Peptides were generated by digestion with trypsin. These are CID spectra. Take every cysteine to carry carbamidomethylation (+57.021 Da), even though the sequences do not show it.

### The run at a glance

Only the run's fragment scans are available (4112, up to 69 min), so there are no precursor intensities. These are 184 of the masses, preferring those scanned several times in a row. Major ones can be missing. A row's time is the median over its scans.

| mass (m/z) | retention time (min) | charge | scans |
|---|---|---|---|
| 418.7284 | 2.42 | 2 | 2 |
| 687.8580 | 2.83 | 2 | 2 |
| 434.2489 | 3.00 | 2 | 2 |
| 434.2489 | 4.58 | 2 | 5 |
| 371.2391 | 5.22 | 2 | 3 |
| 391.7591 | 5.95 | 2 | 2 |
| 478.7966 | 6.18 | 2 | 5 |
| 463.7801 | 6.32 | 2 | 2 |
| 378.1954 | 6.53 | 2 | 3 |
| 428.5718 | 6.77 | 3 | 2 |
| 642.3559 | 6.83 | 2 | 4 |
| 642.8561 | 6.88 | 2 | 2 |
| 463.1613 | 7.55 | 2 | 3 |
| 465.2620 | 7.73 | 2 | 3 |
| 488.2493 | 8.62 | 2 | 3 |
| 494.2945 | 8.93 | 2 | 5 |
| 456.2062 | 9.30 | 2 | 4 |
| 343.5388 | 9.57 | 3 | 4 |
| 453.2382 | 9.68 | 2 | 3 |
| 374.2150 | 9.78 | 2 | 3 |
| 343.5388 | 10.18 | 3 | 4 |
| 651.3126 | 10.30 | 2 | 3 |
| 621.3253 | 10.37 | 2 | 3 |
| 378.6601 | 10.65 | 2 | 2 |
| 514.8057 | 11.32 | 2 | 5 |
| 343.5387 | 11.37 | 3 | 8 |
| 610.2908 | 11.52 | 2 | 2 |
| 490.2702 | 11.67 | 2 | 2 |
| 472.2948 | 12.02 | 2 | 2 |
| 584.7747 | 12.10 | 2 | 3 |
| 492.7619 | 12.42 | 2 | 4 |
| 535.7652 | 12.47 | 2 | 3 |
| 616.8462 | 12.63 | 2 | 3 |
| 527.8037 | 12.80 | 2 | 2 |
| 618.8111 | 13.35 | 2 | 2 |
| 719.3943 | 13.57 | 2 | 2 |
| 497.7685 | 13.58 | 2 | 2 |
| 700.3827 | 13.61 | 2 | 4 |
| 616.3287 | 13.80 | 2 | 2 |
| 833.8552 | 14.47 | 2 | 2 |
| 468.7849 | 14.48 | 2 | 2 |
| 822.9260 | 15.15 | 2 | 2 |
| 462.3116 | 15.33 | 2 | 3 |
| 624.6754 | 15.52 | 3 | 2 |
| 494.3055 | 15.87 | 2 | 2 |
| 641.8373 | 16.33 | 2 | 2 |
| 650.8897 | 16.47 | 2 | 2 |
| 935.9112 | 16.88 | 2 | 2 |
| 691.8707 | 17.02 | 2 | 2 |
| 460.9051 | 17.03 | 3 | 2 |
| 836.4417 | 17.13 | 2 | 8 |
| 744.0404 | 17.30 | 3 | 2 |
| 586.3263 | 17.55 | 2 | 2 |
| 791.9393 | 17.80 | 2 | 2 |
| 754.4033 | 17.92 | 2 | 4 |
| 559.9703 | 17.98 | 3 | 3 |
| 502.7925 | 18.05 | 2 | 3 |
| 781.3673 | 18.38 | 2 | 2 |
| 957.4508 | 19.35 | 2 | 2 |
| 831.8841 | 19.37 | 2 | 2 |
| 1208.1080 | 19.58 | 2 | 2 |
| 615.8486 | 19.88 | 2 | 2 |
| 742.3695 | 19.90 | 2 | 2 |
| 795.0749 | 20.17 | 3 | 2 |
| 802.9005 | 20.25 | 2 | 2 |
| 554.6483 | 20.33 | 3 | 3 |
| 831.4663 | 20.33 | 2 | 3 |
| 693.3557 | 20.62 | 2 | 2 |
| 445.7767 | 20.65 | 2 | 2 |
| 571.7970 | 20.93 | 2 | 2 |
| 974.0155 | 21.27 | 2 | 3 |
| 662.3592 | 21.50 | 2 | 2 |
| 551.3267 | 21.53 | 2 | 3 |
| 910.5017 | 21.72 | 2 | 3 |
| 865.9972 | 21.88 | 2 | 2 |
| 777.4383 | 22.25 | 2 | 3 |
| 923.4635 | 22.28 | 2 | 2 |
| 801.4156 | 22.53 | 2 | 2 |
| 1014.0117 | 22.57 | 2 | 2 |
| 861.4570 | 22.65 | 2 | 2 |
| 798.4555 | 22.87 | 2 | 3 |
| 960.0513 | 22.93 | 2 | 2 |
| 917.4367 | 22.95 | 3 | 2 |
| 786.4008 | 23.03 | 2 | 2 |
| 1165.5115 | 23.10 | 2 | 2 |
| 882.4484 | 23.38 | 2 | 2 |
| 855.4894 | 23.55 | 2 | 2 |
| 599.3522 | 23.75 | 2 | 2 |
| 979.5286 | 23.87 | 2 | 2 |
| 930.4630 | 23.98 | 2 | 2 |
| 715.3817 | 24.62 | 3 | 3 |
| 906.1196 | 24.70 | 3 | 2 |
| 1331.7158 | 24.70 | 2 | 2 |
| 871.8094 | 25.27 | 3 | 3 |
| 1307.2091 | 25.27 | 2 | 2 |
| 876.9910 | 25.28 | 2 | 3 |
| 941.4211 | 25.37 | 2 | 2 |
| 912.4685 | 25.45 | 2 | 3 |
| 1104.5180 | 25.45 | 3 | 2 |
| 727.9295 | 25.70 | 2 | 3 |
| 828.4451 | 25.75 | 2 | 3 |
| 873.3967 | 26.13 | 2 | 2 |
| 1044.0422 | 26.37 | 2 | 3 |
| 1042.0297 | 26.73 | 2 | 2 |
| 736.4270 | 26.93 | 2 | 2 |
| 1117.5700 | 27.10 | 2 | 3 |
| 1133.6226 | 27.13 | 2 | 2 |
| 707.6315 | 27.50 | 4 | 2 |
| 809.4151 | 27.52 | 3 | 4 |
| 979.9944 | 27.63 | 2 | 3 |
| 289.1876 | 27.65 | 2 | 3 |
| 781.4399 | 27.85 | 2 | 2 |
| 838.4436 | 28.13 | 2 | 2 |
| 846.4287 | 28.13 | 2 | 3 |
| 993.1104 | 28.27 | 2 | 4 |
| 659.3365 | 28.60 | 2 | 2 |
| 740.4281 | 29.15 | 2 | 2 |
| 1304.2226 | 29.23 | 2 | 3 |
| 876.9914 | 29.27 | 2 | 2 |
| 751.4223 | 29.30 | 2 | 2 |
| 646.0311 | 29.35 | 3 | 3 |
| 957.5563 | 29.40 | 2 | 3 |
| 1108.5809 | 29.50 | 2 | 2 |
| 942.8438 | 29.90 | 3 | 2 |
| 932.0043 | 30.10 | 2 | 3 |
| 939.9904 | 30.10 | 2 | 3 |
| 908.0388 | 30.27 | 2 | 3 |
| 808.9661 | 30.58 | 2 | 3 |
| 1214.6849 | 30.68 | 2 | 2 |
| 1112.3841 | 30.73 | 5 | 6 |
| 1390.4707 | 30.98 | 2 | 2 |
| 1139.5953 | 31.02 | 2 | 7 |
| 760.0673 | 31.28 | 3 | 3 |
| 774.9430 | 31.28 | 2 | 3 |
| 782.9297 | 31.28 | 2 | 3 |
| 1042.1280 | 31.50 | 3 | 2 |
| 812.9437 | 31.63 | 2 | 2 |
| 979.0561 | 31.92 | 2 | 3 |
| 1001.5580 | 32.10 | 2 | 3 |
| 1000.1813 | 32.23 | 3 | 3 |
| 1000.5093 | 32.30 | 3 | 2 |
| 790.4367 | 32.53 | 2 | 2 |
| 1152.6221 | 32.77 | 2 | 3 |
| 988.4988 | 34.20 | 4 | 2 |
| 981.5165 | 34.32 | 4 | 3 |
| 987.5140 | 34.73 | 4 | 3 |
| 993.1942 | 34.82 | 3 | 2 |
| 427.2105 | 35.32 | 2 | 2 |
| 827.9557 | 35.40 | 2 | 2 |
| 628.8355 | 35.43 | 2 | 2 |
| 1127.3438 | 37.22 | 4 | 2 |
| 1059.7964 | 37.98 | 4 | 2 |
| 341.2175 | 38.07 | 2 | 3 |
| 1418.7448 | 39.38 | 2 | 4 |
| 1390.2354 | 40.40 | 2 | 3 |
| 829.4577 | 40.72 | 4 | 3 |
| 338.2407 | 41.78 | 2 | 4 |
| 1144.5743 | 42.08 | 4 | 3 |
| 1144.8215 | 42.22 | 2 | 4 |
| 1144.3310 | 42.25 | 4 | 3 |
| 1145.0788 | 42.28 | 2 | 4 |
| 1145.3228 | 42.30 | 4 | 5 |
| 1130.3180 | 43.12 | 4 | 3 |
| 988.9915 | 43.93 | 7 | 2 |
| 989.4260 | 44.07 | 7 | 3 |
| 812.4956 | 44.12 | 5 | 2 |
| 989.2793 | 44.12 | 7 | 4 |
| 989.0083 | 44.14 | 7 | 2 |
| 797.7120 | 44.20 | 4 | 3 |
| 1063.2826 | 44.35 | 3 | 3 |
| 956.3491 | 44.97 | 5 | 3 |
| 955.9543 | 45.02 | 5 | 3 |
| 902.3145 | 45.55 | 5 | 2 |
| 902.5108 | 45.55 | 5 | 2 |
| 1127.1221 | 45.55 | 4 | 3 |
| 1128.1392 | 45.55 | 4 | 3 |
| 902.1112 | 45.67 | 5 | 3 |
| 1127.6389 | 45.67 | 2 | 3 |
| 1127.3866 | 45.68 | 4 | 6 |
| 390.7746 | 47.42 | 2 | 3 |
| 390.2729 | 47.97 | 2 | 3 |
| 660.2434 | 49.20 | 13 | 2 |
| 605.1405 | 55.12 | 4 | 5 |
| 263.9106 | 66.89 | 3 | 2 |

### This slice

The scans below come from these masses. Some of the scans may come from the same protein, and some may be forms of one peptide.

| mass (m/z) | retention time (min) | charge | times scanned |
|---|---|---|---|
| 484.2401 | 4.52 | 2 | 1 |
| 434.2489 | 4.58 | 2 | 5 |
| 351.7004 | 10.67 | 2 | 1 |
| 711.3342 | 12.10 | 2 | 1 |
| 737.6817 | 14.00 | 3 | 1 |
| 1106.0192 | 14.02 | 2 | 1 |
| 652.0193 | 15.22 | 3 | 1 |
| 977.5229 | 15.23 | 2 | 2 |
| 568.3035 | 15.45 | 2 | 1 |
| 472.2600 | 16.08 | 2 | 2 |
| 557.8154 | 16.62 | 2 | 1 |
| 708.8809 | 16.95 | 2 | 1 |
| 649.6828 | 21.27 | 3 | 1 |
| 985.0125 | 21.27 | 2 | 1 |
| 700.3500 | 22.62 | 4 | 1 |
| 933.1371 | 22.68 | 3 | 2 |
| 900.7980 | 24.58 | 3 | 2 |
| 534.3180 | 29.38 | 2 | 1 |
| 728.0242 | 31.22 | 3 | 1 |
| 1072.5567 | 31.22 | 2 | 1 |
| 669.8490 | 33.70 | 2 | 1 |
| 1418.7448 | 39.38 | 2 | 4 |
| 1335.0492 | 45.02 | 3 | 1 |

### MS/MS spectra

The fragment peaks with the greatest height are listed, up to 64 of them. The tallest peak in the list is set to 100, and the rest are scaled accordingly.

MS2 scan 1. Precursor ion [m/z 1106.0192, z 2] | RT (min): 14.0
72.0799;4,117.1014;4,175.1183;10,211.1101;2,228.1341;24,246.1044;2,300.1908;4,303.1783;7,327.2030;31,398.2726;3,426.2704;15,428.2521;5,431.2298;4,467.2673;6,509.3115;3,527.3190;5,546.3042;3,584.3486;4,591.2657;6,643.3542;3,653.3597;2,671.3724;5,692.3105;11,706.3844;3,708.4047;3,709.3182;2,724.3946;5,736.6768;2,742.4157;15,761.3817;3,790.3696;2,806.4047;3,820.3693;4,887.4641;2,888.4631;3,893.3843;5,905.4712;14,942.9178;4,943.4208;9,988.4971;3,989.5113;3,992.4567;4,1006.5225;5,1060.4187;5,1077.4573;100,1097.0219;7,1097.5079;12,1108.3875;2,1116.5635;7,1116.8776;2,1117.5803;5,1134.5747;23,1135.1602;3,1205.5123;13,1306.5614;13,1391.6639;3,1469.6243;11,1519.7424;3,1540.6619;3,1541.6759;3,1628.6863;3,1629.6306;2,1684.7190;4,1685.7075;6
Fragment ions: 72.0799 Imm-V; 175.1183 y1; 211.1101 b2-NH3; 228.1341 b2; 300.1908 internal-VVT; 303.1783 y2; 327.2030 b3; 398.2726 a4; 426.2704 b4; 428.2521 internal-QVVT; 431.2298 y3; 509.3115 b5-H2O; 527.3190 b5; 591.2657 y4; 653.3597 b7-H2O; 671.3724 b7; 692.3105 y5; 724.3946 b8-H2O; 742.4157 b8; 820.3693 y6; 887.4641 b9-H2O; 893.3843 y15²⁺; 905.4712 b9; 942.9178 y16²⁺; 943.4208 y16²⁺ iso1; 988.4971 b10-H2O; 992.4567 y17²⁺; 1006.5225 b10; 1060.4187 y8-NH3; 1077.4573 y8; 1097.0219 p-H2O²⁺; 1097.5079 p-NH3²⁺; 1116.5635 b11-H2O; 1134.5747 b11; 1205.5123 y9; 1306.5614 y10; 1391.6639 b13; 1469.6243 y11; 1540.6619 y12; 1541.6759 y12 iso1; 1684.7190 y14
Candidates: {"VQVVTGSAYTQPCQTCQQR": 0.99}

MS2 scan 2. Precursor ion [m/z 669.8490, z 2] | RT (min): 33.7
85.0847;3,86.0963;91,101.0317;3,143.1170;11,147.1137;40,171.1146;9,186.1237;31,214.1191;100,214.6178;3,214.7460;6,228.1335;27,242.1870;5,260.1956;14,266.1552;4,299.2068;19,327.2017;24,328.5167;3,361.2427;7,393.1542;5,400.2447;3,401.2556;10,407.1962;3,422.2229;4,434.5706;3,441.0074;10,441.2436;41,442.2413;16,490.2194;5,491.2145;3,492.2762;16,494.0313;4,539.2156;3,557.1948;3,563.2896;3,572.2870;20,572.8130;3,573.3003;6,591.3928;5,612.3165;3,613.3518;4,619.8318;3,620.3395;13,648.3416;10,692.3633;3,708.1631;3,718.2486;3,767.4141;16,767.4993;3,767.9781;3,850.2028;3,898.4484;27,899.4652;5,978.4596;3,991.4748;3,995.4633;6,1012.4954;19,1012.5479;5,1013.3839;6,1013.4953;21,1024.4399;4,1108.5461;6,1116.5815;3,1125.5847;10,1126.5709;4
Fragment ions: 86.0963 Imm-L/I; 147.1137 y1; 186.1237 a2; 214.1191 b2; 228.1335 internal-LN; 242.1870 y2-H2O; 260.1956 y2; 299.2068 a3; 327.2017 b3; 361.2427 y3; 441.2436 b4; 492.2762 y4; 563.2896 y9²⁺; 572.2870 b5; 619.8318 y10²⁺; 620.3395 y5; 767.4141 y6; 898.4484 y7; 978.4596 b8; 995.4633 y8-NH3; 1012.4954 y8; 1013.4953 y8 iso1; 1108.5461 y9-NH3; 1125.5847 y9
Candidates: {"(+43.01)-GILNMFQMTIK": 0.90}

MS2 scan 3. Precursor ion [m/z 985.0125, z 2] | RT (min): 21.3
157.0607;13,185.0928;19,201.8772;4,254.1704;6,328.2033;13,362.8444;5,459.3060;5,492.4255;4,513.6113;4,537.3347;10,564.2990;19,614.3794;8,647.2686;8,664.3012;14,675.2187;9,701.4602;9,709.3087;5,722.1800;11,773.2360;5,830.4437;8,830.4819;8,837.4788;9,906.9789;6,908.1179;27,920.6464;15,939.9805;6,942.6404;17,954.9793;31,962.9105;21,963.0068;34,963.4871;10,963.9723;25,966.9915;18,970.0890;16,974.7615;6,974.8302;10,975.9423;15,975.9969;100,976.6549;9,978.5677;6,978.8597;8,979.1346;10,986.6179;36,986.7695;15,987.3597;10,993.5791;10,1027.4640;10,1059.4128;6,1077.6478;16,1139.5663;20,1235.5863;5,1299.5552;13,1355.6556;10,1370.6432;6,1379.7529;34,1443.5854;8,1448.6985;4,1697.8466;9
Fragment ions: -
Candidates: not identified

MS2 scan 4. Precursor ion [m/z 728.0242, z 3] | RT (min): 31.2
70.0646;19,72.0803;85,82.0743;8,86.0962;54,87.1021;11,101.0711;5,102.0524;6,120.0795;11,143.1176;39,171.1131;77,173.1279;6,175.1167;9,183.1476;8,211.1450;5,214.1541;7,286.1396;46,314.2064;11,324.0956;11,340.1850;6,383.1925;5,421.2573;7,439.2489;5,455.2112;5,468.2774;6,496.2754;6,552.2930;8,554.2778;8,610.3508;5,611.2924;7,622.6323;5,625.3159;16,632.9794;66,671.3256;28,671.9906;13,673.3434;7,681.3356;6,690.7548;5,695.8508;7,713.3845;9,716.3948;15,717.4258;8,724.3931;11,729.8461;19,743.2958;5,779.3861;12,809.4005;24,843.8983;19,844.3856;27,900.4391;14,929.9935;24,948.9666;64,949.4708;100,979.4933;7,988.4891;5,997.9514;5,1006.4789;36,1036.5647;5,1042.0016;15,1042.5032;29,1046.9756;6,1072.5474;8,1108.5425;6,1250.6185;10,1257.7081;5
Fragment ions: -
Candidates: no reliable match

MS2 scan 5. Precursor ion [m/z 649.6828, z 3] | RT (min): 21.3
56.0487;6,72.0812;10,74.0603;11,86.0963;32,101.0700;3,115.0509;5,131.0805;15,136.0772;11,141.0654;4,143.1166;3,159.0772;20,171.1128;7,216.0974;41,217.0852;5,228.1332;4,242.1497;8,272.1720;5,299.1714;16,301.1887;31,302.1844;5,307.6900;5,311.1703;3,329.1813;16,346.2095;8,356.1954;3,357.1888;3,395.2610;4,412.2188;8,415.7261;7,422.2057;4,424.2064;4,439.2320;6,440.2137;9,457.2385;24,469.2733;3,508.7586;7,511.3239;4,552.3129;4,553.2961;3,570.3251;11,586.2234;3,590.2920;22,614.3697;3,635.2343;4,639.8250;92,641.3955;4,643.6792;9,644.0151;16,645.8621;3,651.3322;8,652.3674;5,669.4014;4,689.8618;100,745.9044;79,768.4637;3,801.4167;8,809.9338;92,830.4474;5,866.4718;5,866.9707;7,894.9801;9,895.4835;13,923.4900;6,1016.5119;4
Fragment ions: 72.0812 Imm-V; 74.0603 a1; 86.0963 Imm-L/I; 101.0700 Imm-Q; 115.0509 internal-GG; 131.0805 a2; 136.0772 Imm-Y; 141.0654 b2-H2O; 143.1166 internal-GL-CO; 159.0772 b2; 171.1128 internal-GL; 216.0974 b3; 228.1332 internal-GGL; 242.1497 internal-LQ; 272.1720 y2; 299.1714 internal-GLQ; 301.1887 a4; 307.6900 y5²⁺; 311.1703 b4-H2O; 329.1813 b4; 356.1954 y6-H2O²⁺; 415.7261 y7²⁺; 439.2320 b5-H2O; 440.2137 b5-NH3; 457.2385 b5; 508.7586 y9²⁺; 552.3129 b6-H2O; 553.2961 b6-NH3; 570.3251 b6; 590.2920 y10²⁺; 614.3697 y5; 639.8250 y11²⁺; 641.3955 a7; 643.6792 p-H2O³⁺; 644.0151 p-H2O³⁺ iso1; 652.3674 b7-NH3; 669.4014 b7; 745.9044 y13²⁺; 768.4637 b8; 801.4167 y14-NH3²⁺; 809.9338 y14²⁺; 830.4474 y7; 866.4718 y15²⁺; 866.9707 y15²⁺ iso1; 894.9801 y16²⁺; 895.4835 y16²⁺ iso1; 923.4900 y17²⁺; 1016.5119 y9
Candidates: {"TGGLQLVVYADTDSVRPR": 0.99}

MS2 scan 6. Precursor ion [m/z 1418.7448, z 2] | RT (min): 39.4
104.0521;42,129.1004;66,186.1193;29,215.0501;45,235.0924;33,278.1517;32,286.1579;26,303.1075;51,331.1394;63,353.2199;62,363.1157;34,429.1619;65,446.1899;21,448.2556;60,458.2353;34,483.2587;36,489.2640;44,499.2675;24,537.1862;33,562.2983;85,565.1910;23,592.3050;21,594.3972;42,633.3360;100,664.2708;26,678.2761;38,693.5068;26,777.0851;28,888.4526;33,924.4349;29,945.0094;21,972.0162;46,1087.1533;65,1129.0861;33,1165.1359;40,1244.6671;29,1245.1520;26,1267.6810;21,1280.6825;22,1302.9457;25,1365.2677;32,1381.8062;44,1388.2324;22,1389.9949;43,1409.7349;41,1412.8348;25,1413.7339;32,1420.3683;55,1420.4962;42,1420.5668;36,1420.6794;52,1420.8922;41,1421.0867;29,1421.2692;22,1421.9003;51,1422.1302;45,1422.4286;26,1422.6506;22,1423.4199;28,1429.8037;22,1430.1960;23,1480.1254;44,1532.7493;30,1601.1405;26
Fragment ions: 104.0521 Imm-M; 129.1004 y1-H2O; 235.0924 a2; 278.1517 y2; 331.1394 internal-CAV; 353.2199 internal-PALA; 363.1157 internal-MAC; 448.2556 y4; 562.2983 y5; 565.1910 b5; 633.3360 y6; 888.4526 b16²⁺; 1129.0861 b21-H2O²⁺; 1244.6671 b23²⁺; 1409.7349 p-H2O²⁺
Candidates: {"MMACAVIFETRPALALITTIANVAMK": 0.90}

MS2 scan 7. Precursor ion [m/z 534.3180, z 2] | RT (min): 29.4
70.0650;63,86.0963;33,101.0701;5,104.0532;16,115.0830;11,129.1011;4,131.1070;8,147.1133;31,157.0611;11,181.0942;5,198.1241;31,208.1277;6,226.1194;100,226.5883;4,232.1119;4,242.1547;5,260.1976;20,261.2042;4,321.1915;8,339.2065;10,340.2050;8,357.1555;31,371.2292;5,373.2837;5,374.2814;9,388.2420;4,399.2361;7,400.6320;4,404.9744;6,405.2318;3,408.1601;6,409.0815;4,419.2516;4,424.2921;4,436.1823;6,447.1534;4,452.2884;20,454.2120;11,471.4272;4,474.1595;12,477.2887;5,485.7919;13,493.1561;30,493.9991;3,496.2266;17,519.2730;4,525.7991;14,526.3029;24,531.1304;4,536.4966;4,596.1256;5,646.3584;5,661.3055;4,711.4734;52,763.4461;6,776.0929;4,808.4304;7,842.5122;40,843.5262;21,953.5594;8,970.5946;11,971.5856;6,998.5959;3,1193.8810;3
Fragment ions: 86.0963 Imm-L/I; 101.0701 Imm-Q; 129.1011 y1-H2O; 147.1133 y1; 260.1976 y2; 373.2837 y3; 454.2120 b4; 525.7991 p-NH3²⁺; 808.4304 b7
Candidates: {"TSHQQLILK": 0.60}

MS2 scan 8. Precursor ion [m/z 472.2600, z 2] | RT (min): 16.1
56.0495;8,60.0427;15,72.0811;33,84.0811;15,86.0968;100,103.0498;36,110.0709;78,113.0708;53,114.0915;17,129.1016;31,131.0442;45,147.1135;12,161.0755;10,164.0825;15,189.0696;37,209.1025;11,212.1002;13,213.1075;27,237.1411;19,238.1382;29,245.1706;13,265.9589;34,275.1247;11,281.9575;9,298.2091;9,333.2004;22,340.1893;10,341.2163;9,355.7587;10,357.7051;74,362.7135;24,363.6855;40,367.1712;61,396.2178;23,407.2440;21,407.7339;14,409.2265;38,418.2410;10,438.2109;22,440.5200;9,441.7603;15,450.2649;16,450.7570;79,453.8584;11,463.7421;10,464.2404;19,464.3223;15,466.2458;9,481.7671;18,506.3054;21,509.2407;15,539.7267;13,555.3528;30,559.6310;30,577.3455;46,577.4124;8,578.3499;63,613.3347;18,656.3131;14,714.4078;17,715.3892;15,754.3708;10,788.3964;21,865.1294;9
Fragment ions: 72.0811 Imm-V; 86.0968 Imm-L/I; 103.0498 a1; 110.0709 Imm-H; 131.0442 b1; 212.1002 b2-H2O; 357.7051 y6²⁺; 367.1712 b3; 407.2440 y7²⁺; 418.2410 y3-NH3; 438.2109 b4; 463.7421 p-NH3²⁺; 506.3054 y4; 509.2407 b5; 577.3455 y5; 656.3131 b6; 714.4078 y6
Candidates: {"(+43.01)-SVHAAFIR": 0.85}

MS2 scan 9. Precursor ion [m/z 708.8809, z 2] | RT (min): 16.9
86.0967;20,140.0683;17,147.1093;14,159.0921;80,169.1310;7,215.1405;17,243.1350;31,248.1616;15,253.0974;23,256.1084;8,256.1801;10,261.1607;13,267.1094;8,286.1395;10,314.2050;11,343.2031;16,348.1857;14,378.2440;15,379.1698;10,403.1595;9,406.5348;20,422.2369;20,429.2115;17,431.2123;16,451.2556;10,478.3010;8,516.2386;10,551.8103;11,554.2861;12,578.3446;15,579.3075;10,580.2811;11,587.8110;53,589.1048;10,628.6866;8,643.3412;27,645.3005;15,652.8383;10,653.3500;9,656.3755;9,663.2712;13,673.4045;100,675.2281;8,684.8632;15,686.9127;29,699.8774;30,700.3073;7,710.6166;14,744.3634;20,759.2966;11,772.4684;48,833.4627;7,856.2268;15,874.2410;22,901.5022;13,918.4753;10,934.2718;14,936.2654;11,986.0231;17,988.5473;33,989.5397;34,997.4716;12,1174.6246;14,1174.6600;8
Fragment ions: 86.0967 Imm-L/I; 159.0921 Imm-W; 215.1405 a2; 243.1350 b2; 403.1595 internal-EWS; 429.2115 b3; 451.2556 y8²⁺; 516.2386 b4; 579.3075 y10-NH3²⁺; 587.8110 y10²⁺; 643.3412 y11-H2O²⁺; 645.3005 b5; 656.3755 y6-NH3; 673.4045 y6; 699.8774 p-H2O²⁺; 744.3634 b6; 772.4684 y7; 901.5022 y8; 988.5473 y9; 997.4716 b9-H2O; 1174.6246 y10
Candidates: {"LEWSEVPSSVRK": 0.90}

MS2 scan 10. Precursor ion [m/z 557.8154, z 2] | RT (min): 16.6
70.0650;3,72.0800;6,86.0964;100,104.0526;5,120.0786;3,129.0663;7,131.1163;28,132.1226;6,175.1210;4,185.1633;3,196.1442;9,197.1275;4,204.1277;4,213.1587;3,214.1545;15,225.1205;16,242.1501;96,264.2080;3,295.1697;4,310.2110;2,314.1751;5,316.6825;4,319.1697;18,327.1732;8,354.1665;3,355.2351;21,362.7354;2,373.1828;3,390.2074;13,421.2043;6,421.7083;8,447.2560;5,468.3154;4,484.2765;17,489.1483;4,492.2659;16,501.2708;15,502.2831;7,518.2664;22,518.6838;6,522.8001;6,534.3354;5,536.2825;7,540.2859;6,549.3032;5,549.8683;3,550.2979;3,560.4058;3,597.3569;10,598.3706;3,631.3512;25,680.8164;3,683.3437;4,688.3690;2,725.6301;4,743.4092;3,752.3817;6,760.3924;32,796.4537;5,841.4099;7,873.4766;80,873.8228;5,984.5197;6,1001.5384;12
Fragment ions: 86.0964 Imm-L/I; 129.0663 internal-AG; 175.1210 y1; 214.1545 a2; 225.1205 b2-NH3; 242.1501 b2; 319.1697 y3; 355.2351 b3; 373.1828 y4-NH3; 390.2074 y4; 484.2765 b4; 492.2659 y9-H2O²⁺; 501.2708 y9²⁺; 518.2664 y5; 549.3032 p-NH3²⁺; 597.3569 b5; 631.3512 y6; 760.3924 y7; 796.4537 b7; 873.4766 y8; 984.5197 y9-NH3; 1001.5384 y9
Candidates: {"IQLEIQAGSR": 0.99}

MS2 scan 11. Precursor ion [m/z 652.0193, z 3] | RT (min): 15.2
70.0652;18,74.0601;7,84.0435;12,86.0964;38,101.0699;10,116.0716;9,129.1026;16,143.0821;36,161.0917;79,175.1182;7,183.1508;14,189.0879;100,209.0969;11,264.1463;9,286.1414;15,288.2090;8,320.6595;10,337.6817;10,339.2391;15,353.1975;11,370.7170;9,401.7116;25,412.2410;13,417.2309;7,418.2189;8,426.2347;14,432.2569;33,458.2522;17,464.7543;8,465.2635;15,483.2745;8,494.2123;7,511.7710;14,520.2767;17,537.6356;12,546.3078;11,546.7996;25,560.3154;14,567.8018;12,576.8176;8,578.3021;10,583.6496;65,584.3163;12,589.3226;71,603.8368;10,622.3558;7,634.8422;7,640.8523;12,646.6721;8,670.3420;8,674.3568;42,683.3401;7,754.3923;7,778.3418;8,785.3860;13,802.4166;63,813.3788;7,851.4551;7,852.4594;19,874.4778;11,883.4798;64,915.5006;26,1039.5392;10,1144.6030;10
Fragment ions: 70.0652 Imm-P; 74.0601 Imm-T; 84.0435 Imm-Q-NH3; 86.0964 Imm-L/I; 101.0699 Imm-Q; 161.0917 a2; 175.1182 y1; 189.0879 b2; 286.1414 b3; 337.6817 y6²⁺; 339.2391 internal-PIK; 401.7116 y7²⁺; 432.2569 y4; 458.2522 y8²⁺; 520.2767 b10²⁺; 560.3154 y5; 567.8018 b11-H2O²⁺; 576.8176 b11²⁺; 589.3226 y16³⁺; 622.3558 internal-PIKAPD; 640.8523 b12²⁺; 670.3420 y12-NH3²⁺; 674.3568 y6; 683.3401 internal-PDTQLQ; 785.3860 y7-NH3; 802.4166 y7; 874.4778 y16-H2O²⁺; 883.4798 y16²⁺; 915.5006 y8; 1039.5392 b10; 1144.6030 y10
Candidates: {"STPIKAPDTQLQNQGSLR": 0.99}

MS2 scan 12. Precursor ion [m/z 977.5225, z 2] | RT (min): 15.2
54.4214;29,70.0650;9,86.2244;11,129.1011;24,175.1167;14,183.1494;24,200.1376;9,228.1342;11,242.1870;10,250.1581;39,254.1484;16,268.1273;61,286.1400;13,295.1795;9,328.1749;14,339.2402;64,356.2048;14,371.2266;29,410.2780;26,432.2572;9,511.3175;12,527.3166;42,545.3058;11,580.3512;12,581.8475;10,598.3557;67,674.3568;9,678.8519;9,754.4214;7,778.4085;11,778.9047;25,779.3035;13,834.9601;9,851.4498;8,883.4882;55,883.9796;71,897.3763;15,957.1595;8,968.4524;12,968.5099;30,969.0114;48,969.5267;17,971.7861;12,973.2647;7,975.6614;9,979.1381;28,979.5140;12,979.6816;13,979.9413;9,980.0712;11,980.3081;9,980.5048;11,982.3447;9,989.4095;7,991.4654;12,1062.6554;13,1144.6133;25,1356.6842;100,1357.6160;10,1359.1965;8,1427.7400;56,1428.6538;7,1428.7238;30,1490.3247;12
Same neutral mass as scan 11, in a different charge state and at about the same time. Shared peaks include that scan's b3, y1, y4, y6, y10 and y16²⁺.
Fragment ions: 70.0650 Imm-P; 175.1167 y1; 200.1376 internal-KA; 242.1870 internal-IK; 268.1273 b3-H2O; 286.1400 b3; 339.2402 internal-PIK; 410.2780 internal-PIKA; 432.2572 y4; 527.3166 b5; 580.3512 b6-H2O; 598.3557 b6; 674.3568 y6; 678.8519 y12²⁺; 778.4085 y14²⁺; 834.9601 y15²⁺; 883.4882 y16²⁺; 968.5099 p-H2O²⁺; 969.0114 p-NH3²⁺; 1144.6133 y10; 1356.6842 y12; 1427.7400 y13
Candidates: {"STPIKAPDTQLQNQGSLR": 0.99}

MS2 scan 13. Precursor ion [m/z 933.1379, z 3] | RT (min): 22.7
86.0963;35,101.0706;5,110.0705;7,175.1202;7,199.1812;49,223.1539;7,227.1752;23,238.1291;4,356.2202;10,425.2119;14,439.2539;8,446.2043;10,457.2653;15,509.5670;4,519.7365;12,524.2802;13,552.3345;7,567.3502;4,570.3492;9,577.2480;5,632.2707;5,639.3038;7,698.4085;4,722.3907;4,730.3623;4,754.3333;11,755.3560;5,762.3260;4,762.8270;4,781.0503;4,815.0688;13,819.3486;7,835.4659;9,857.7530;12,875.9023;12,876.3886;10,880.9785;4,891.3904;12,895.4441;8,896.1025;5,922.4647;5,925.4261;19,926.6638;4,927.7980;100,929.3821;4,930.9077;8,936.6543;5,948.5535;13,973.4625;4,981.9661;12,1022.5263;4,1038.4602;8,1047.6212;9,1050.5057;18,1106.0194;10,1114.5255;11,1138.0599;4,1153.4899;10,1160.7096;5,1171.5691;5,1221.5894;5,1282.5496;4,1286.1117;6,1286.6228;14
Fragment ions: 86.0963 Imm-L/I; 101.0706 Imm-Q; 110.0705 Imm-H; 175.1202 y1; 199.1812 a2; 227.1752 b2; 356.2202 b3; 425.2119 y3; 439.2539 b4-H2O; 446.2043 y7²⁺; 457.2653 b4; 519.7365 y8²⁺; 524.2802 y4; 552.3345 b5-H2O; 570.3492 b5; 577.2480 y9²⁺; 632.2707 y10-H2O²⁺; 639.3038 y5; 698.4085 b6; 754.3333 y6; 762.3260 y12²⁺; 762.8270 y12²⁺ iso1; 819.3486 y13²⁺; 835.4659 b7; 875.9023 y14²⁺; 891.3904 y7; 895.4441 y22³⁺; 925.4261 y15²⁺; 948.5535 b8; 973.4625 y16-NH3²⁺; 981.9661 y16²⁺; 1022.5263 b17²⁺; 1038.4602 y8; 1047.6212 b9; 1050.5057 y17²⁺; 1106.0194 y18-NH3²⁺; 1114.5255 y18²⁺; 1153.4899 y9; 1160.7096 b10; 1221.5894 y20²⁺; 1286.1117 y21²⁺; 1286.6228 y21²⁺ iso1
Candidates: {"IIETLQHIVLNNQQDFHDDVSYR": 0.99}

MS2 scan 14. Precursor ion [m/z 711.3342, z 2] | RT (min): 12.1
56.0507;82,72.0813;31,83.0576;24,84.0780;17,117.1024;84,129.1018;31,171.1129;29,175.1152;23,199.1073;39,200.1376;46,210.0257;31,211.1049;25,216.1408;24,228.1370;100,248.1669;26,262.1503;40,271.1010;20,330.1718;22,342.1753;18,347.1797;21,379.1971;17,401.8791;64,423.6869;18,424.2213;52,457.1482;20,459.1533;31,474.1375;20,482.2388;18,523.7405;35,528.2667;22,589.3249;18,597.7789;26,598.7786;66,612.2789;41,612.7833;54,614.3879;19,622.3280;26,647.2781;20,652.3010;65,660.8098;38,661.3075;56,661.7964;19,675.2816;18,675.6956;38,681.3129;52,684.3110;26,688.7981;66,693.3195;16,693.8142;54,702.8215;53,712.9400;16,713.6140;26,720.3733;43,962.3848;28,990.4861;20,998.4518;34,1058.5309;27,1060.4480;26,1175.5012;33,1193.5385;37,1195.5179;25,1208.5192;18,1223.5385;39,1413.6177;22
Fragment ions: 72.0813 Imm-V; 200.1376 a2; 211.1049 b2-NH3; 228.1370 b2; 262.1503 y2; 342.1753 b3; 589.3249 y5; 652.3010 y11-H2O²⁺; 661.3075 y11²⁺; 720.3733 y6; 1060.4480 b9; 1193.5385 y10
Candidates: {"VQNCAQMEVVSR via the M+1 peak": 0.90}
Source protein: Dpy-19 like 2 (DPY19L2, A0A3Q2GVU4)

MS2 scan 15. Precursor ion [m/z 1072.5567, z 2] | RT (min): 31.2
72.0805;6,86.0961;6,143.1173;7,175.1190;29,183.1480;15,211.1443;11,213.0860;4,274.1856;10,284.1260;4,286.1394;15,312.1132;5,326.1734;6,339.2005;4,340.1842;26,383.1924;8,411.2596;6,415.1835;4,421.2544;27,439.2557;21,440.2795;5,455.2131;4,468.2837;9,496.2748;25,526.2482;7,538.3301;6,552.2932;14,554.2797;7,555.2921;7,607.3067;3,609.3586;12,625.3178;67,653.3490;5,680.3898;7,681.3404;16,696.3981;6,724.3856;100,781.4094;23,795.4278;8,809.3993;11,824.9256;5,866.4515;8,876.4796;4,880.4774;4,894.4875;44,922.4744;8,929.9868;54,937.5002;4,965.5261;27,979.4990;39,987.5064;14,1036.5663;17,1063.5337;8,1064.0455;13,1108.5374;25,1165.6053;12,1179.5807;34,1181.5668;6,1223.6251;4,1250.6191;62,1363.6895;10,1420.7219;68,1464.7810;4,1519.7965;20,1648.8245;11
Fragment ions: 72.0805 Imm-V; 86.0961 Imm-L/I; 143.1173 a2; 175.1190 y1; 183.1480 internal-PI-CO; 211.1443 internal-PI; 213.0860 internal-DP; 274.1856 y2; 284.1260 internal-ADP; 286.1394 b3; 340.1842 internal-PIE; 383.1924 b4; 421.2544 y3; 439.2557 internal-PIEV; 455.2131 internal-DPIE; 468.2837 a5; 496.2748 b5; 552.2932 y4; 607.3067 b6-H2O; 609.3586 internal-PIEVGI; 625.3178 b6; 681.3404 y5; 724.3856 b7; 781.4094 b8; 809.3993 y6; 824.9256 y15²⁺; 876.4796 b9-H2O; 894.4875 b9; 922.4744 y7; 929.9868 y17²⁺; 965.5261 b10; 979.4990 y8; 987.5064 y18²⁺; 1036.5663 b11; 1063.5337 p-H2O²⁺; 1064.0455 p-NH3²⁺; 1108.5374 y9; 1165.6053 b12; 1179.5807 y10; 1250.6191 y11; 1363.6895 y12; 1420.7219 y13; 1519.7965 y14; 1648.8245 y15
Candidates: {"VADPIEVGIAAEGLQEMFVR": 0.99}

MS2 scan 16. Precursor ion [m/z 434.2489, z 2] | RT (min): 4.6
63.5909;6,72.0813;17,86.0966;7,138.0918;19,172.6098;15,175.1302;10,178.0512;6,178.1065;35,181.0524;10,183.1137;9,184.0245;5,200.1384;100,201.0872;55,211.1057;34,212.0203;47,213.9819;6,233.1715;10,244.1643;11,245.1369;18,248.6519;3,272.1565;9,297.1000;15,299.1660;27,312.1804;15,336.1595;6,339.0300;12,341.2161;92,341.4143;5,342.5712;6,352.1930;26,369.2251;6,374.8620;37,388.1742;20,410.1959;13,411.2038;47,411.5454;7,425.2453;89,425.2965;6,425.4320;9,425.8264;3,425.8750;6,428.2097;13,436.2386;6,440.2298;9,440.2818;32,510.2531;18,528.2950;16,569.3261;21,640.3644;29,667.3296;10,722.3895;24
Fragment ions: 72.0813 Imm-V; 200.1384 a2; 201.0872 internal-AE; 211.1057 b2-NH3; 244.1643 y2; 299.1660 b3; 341.2161 y3; 410.1959 b4-H2O; 425.2453 p-H2O²⁺; 428.2097 b4; 440.2818 y4; 510.2531 b5-NH3; 569.3261 y5; 640.3644 y6; 722.3895 y7-NH3
Candidates: {"QVAEVPPK": 0.98}

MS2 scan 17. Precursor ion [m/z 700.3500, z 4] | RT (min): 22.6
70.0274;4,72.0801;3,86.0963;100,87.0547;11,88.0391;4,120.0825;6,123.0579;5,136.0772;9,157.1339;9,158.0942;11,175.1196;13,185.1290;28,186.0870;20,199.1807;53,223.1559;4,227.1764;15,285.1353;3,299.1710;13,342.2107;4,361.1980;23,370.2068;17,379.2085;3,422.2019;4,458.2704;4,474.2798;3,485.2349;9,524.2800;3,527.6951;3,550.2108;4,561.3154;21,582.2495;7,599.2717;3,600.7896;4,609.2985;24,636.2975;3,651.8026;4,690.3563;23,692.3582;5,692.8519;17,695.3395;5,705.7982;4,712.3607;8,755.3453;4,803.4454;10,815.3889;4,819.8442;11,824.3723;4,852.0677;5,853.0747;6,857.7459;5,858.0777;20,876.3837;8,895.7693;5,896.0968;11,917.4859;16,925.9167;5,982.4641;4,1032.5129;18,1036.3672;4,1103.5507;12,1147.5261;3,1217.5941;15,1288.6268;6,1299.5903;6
Fragment ions: 72.0801 Imm-V; 86.0963 Imm-L/I; 87.0547 Imm-N; 88.0391 Imm-D; 120.0825 Imm-F; 136.0772 Imm-Y; 158.0942 y1-NH3; 175.1196 y1; 199.1807 a2; 227.1764 b2; 379.2085 internal-LQH; 524.2800 y4; 705.7982 y11²⁺; 819.8442 y13²⁺; 858.0777 y21³⁺; 876.3837 y14²⁺; 895.7693 y22³⁺; 896.0968 y22³⁺ iso1; 925.9167 y15²⁺; 982.4641 y16²⁺
Candidates: {"IIETLQHIVLNNQ(+0.98)QDFHDDVSYR": 0.35, "IIETLQHIVLNNQQ(+0.98)DFHDDVSYR": 0.30, "IIETLQHIVLNN(+0.98)QQDFHDDVSYR": 0.10, "IIETLQHIVLN(+0.98)NQQDFHDDVSYR": 0.10}

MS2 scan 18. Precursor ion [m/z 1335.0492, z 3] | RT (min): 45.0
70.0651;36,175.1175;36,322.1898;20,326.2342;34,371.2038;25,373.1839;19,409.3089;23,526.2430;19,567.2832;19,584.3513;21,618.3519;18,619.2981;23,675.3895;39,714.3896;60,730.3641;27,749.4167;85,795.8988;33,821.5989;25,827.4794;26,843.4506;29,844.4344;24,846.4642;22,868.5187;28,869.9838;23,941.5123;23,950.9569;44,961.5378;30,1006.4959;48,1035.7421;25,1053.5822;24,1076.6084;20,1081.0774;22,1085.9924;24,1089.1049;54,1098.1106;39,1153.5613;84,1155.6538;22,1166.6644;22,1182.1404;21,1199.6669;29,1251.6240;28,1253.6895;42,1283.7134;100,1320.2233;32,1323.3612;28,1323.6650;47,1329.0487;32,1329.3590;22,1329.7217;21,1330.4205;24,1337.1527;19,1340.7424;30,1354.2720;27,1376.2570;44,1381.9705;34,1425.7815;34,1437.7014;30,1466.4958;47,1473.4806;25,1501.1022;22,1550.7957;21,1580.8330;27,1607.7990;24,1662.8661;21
Fragment ions: 70.0651 Imm-P; 175.1175 y1; 322.1898 y2; 618.3519 b11-H2O²⁺; 675.3895 b12-NH3²⁺; 730.3641 b6; 749.4167 b13²⁺; 795.8988 y14-NH3²⁺; 843.4506 y7; 869.9838 b15²⁺; 961.5378 b17-NH3²⁺; 1006.4959 y8; 1053.5822 b9; 1089.1049 b19-H2O²⁺; 1098.1106 b19²⁺; 1153.5613 y9; 1166.6644 b10; 1253.6895 b11; 1323.6650 y11; 1329.0487 p-NH3³⁺; 1437.7014 y12; 1550.7957 y13; 1607.7990 y14
Candidates: {"APNYRQPIIISIMLQLSQQLSGINAVFYYSTGIFR via the M+1 peak": 0.80}
Source protein: Solute carrier family 2, facilitated glucose transporter member 3 (SLC2A3, A0A9L0RYT5), if the peptide is right

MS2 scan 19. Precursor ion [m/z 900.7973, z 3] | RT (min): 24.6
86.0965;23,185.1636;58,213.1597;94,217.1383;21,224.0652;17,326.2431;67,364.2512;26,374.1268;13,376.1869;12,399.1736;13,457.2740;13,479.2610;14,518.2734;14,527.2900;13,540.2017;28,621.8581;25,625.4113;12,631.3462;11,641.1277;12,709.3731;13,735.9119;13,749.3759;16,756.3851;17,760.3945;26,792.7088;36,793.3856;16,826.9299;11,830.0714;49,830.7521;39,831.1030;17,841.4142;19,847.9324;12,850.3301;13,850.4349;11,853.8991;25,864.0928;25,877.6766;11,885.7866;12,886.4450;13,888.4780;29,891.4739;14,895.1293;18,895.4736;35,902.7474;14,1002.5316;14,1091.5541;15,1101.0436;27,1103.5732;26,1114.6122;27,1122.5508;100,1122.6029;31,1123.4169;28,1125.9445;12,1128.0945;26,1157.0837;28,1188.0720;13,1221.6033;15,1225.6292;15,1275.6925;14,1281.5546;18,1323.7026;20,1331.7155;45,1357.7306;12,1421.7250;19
Against scan 10, the neutral mass is about 1585.75 Da heavier. Recurring here: scan 10's y5, y6 and y7.
Fragment ions: 86.0965 Imm-L/I; 185.1636 a2; 213.1597 b2; 326.2431 b3; 518.2734 y5; 621.8581 y11²⁺; 631.3462 y6; 735.9119 y13²⁺; 760.3945 y7; 830.0714 y22³⁺; 841.4142 b15-H2O²⁺; 847.9324 y15²⁺; 850.4349 b15²⁺; 895.1293 p-NH3³⁺; 1114.6122 y10; 1122.5508 y20²⁺; 1188.0720 y21²⁺; 1357.7306 y12
Candidates: {"IVLMPVHTDADIDKIQLEIQAGSR, carrying a calcium ion in place of two protons (+37.947 Da) at an undetermined site": 0.90}

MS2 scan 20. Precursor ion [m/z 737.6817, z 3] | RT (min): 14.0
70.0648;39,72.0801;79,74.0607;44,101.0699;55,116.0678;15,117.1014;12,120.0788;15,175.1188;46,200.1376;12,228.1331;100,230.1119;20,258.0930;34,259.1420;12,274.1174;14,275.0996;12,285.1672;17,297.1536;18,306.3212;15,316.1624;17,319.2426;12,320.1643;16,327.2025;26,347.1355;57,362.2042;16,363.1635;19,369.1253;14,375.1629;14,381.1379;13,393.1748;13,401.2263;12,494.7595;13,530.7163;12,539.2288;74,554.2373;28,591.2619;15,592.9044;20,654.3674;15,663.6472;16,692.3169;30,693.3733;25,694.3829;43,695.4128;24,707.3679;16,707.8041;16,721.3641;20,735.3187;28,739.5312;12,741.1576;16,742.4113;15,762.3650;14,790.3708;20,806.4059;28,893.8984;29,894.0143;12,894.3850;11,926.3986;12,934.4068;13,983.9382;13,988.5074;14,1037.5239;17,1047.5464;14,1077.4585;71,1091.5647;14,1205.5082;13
Same neutral mass as scan 1, in a different charge state and at about the same time. Recurring here: that scan's b2, b3, b8, y1, y4, y5, y8 and y9.
Fragment ions: 70.0648 Imm-P; 72.0801 Imm-V; 74.0607 Imm-T; 101.0699 Imm-Q; 175.1188 y1; 200.1376 a2; 228.1331 b2; 285.1672 y2-H2O; 327.2025 b3; 375.1629 internal-YTQ-H2O; 393.1748 internal-YTQ; 530.7163 y8-NH3²⁺; 539.2288 y8²⁺; 591.2619 y4; 692.3169 y5; 735.3187 y11²⁺; 742.4113 b8; 934.4068 y16-NH3²⁺; 983.9382 y17-NH3²⁺; 988.5074 b10-H2O; 1077.4585 y8; 1205.5082 y9
Candidates: {"VQVVTGSAYTQPCQTCQQR": 0.90}

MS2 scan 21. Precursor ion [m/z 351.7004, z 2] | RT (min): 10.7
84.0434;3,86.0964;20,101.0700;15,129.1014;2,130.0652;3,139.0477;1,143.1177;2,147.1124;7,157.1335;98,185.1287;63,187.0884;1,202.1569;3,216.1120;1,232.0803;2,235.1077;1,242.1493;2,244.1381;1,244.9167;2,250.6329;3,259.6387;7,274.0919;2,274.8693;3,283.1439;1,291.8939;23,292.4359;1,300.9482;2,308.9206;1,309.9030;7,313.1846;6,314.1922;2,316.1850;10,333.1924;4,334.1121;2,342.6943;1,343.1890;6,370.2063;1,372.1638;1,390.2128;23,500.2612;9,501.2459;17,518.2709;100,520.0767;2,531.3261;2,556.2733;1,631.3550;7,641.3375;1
Fragment ions: 84.0434 Imm-Q-NH3; 86.0964 Imm-L/I; 101.0700 Imm-Q; 157.1335 a2; 185.1287 b2; 242.1493 internal-LQ; 244.1381 y2-H2O; 250.6329 y5-H2O²⁺; 259.6387 y5²⁺; 313.1846 b3; 316.1850 y6²⁺; 333.1924 y3; 342.6943 p-H2O²⁺; 343.1890 p-NH3²⁺; 370.2063 b4; 390.2128 y4; 500.2612 y5-H2O; 501.2459 y5-NH3; 518.2709 y5; 631.3550 y6
Candidates: {"ALQGASR": 0.60}
Source protein: Tudor domain-containing protein 5 (TDRD5, A0A9L0RV51), if the peptide is right

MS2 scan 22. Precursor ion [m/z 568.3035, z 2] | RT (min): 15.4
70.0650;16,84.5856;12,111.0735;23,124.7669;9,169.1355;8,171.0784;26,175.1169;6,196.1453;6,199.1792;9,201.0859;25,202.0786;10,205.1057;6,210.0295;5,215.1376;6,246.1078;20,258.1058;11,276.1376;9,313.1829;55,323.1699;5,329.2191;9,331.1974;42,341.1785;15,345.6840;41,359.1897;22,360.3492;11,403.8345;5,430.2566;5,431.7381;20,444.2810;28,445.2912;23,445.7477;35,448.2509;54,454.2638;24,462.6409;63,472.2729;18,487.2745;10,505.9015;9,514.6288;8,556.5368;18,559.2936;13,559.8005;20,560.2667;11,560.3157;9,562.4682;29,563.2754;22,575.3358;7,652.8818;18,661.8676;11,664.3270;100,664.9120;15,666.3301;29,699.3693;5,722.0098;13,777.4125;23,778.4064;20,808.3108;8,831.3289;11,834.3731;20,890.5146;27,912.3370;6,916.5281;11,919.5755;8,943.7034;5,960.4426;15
Fragment ions: 175.1169 y1; 246.1078 b3; 331.1974 a4; 341.1785 b4-H2O; 359.1897 b4; 444.2810 a5; 445.7477 y8²⁺; 448.2509 y4; 454.2638 b5-H2O; 472.2729 b5; 487.2745 y9-H2O²⁺; 559.2936 p-H2O²⁺; 563.2754 y5; 664.3270 y6; 777.4125 y7
Candidates: {"SGTLITDVSSR": 0.99}

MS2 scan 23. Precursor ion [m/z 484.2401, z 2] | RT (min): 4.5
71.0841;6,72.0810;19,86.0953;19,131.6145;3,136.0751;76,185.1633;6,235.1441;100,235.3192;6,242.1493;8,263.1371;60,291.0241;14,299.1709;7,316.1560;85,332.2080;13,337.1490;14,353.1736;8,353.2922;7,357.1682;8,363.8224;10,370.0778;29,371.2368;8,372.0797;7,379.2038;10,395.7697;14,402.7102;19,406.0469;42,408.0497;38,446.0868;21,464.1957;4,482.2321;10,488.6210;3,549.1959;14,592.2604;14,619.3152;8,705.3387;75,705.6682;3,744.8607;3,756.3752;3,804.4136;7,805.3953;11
Fragment ions: 72.0810 Imm-V; 86.0953 Imm-L/I; 136.0751 Imm-Y; 235.1441 a2; 242.1493 internal-IQ; 263.1371 b2; 353.1736 y6²⁺; 402.7102 y7²⁺; 464.1957 y4; 592.2604 y5; 619.3152 b5; 705.3387 y6; 804.4136 y7
Candidates: {"YVIQDDSK": 0.95}

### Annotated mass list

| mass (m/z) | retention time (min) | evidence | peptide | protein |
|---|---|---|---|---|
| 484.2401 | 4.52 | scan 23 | YVIQDDSK | - |
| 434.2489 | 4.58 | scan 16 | QVAEVPPK | - |
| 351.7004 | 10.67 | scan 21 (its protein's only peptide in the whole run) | ALQGASR (uncertain) | TDRD5, if the peptide is right (rests on one peptide) |
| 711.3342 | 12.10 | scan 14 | VQNCAQMEVVSR via the M+1 peak | DPY19L2 |
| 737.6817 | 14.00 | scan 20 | VQVVTGSAYTQPCQTCQQR | - |
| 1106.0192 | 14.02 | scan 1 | VQVVTGSAYTQPCQTCQQR | - |
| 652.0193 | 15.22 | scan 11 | STPIKAPDTQLQNQGSLR | - |
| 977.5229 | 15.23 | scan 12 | STPIKAPDTQLQNQGSLR | - |
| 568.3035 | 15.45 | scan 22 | SGTLITDVSSR | - |
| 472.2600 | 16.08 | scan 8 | (+43.01)-SVHAAFIR | - |
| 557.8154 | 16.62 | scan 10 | IQLEIQAGSR | - |
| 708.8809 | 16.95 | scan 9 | LEWSEVPSSVRK | - |
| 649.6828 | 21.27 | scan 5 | TGGLQLVVYADTDSVRPR | - |
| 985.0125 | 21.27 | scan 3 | unknown | - |
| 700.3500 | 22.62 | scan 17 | IIETLQHIVLNNQ(+0.98)QDFHDDVSYR (site uncertain) | - |
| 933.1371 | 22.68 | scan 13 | IIETLQHIVLNNQQDFHDDVSYR | - |
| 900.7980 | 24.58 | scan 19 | IVLMPVHTDADIDKIQLEIQAGSR with a calcium ion in place of two protons (+37.947 Da) (unlocalised) | - |
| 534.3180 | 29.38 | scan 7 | TSHQQLILK (uncertain) | - |
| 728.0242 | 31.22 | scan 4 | unknown | - |
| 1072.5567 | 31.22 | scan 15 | VADPIEVGIAAEGLQEMFVR | - |
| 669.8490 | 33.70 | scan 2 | (+43.01)-GILNMFQMTIK | - |
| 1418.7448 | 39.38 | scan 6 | MMACAVIFETRPALALITTIANVAMK | - |
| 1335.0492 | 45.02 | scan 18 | APNYRQPIIISIMLQLSQQLSGINAVFYYSTGIFR via the M+1 peak (uncertain) | SLC2A3, if the peptide is right |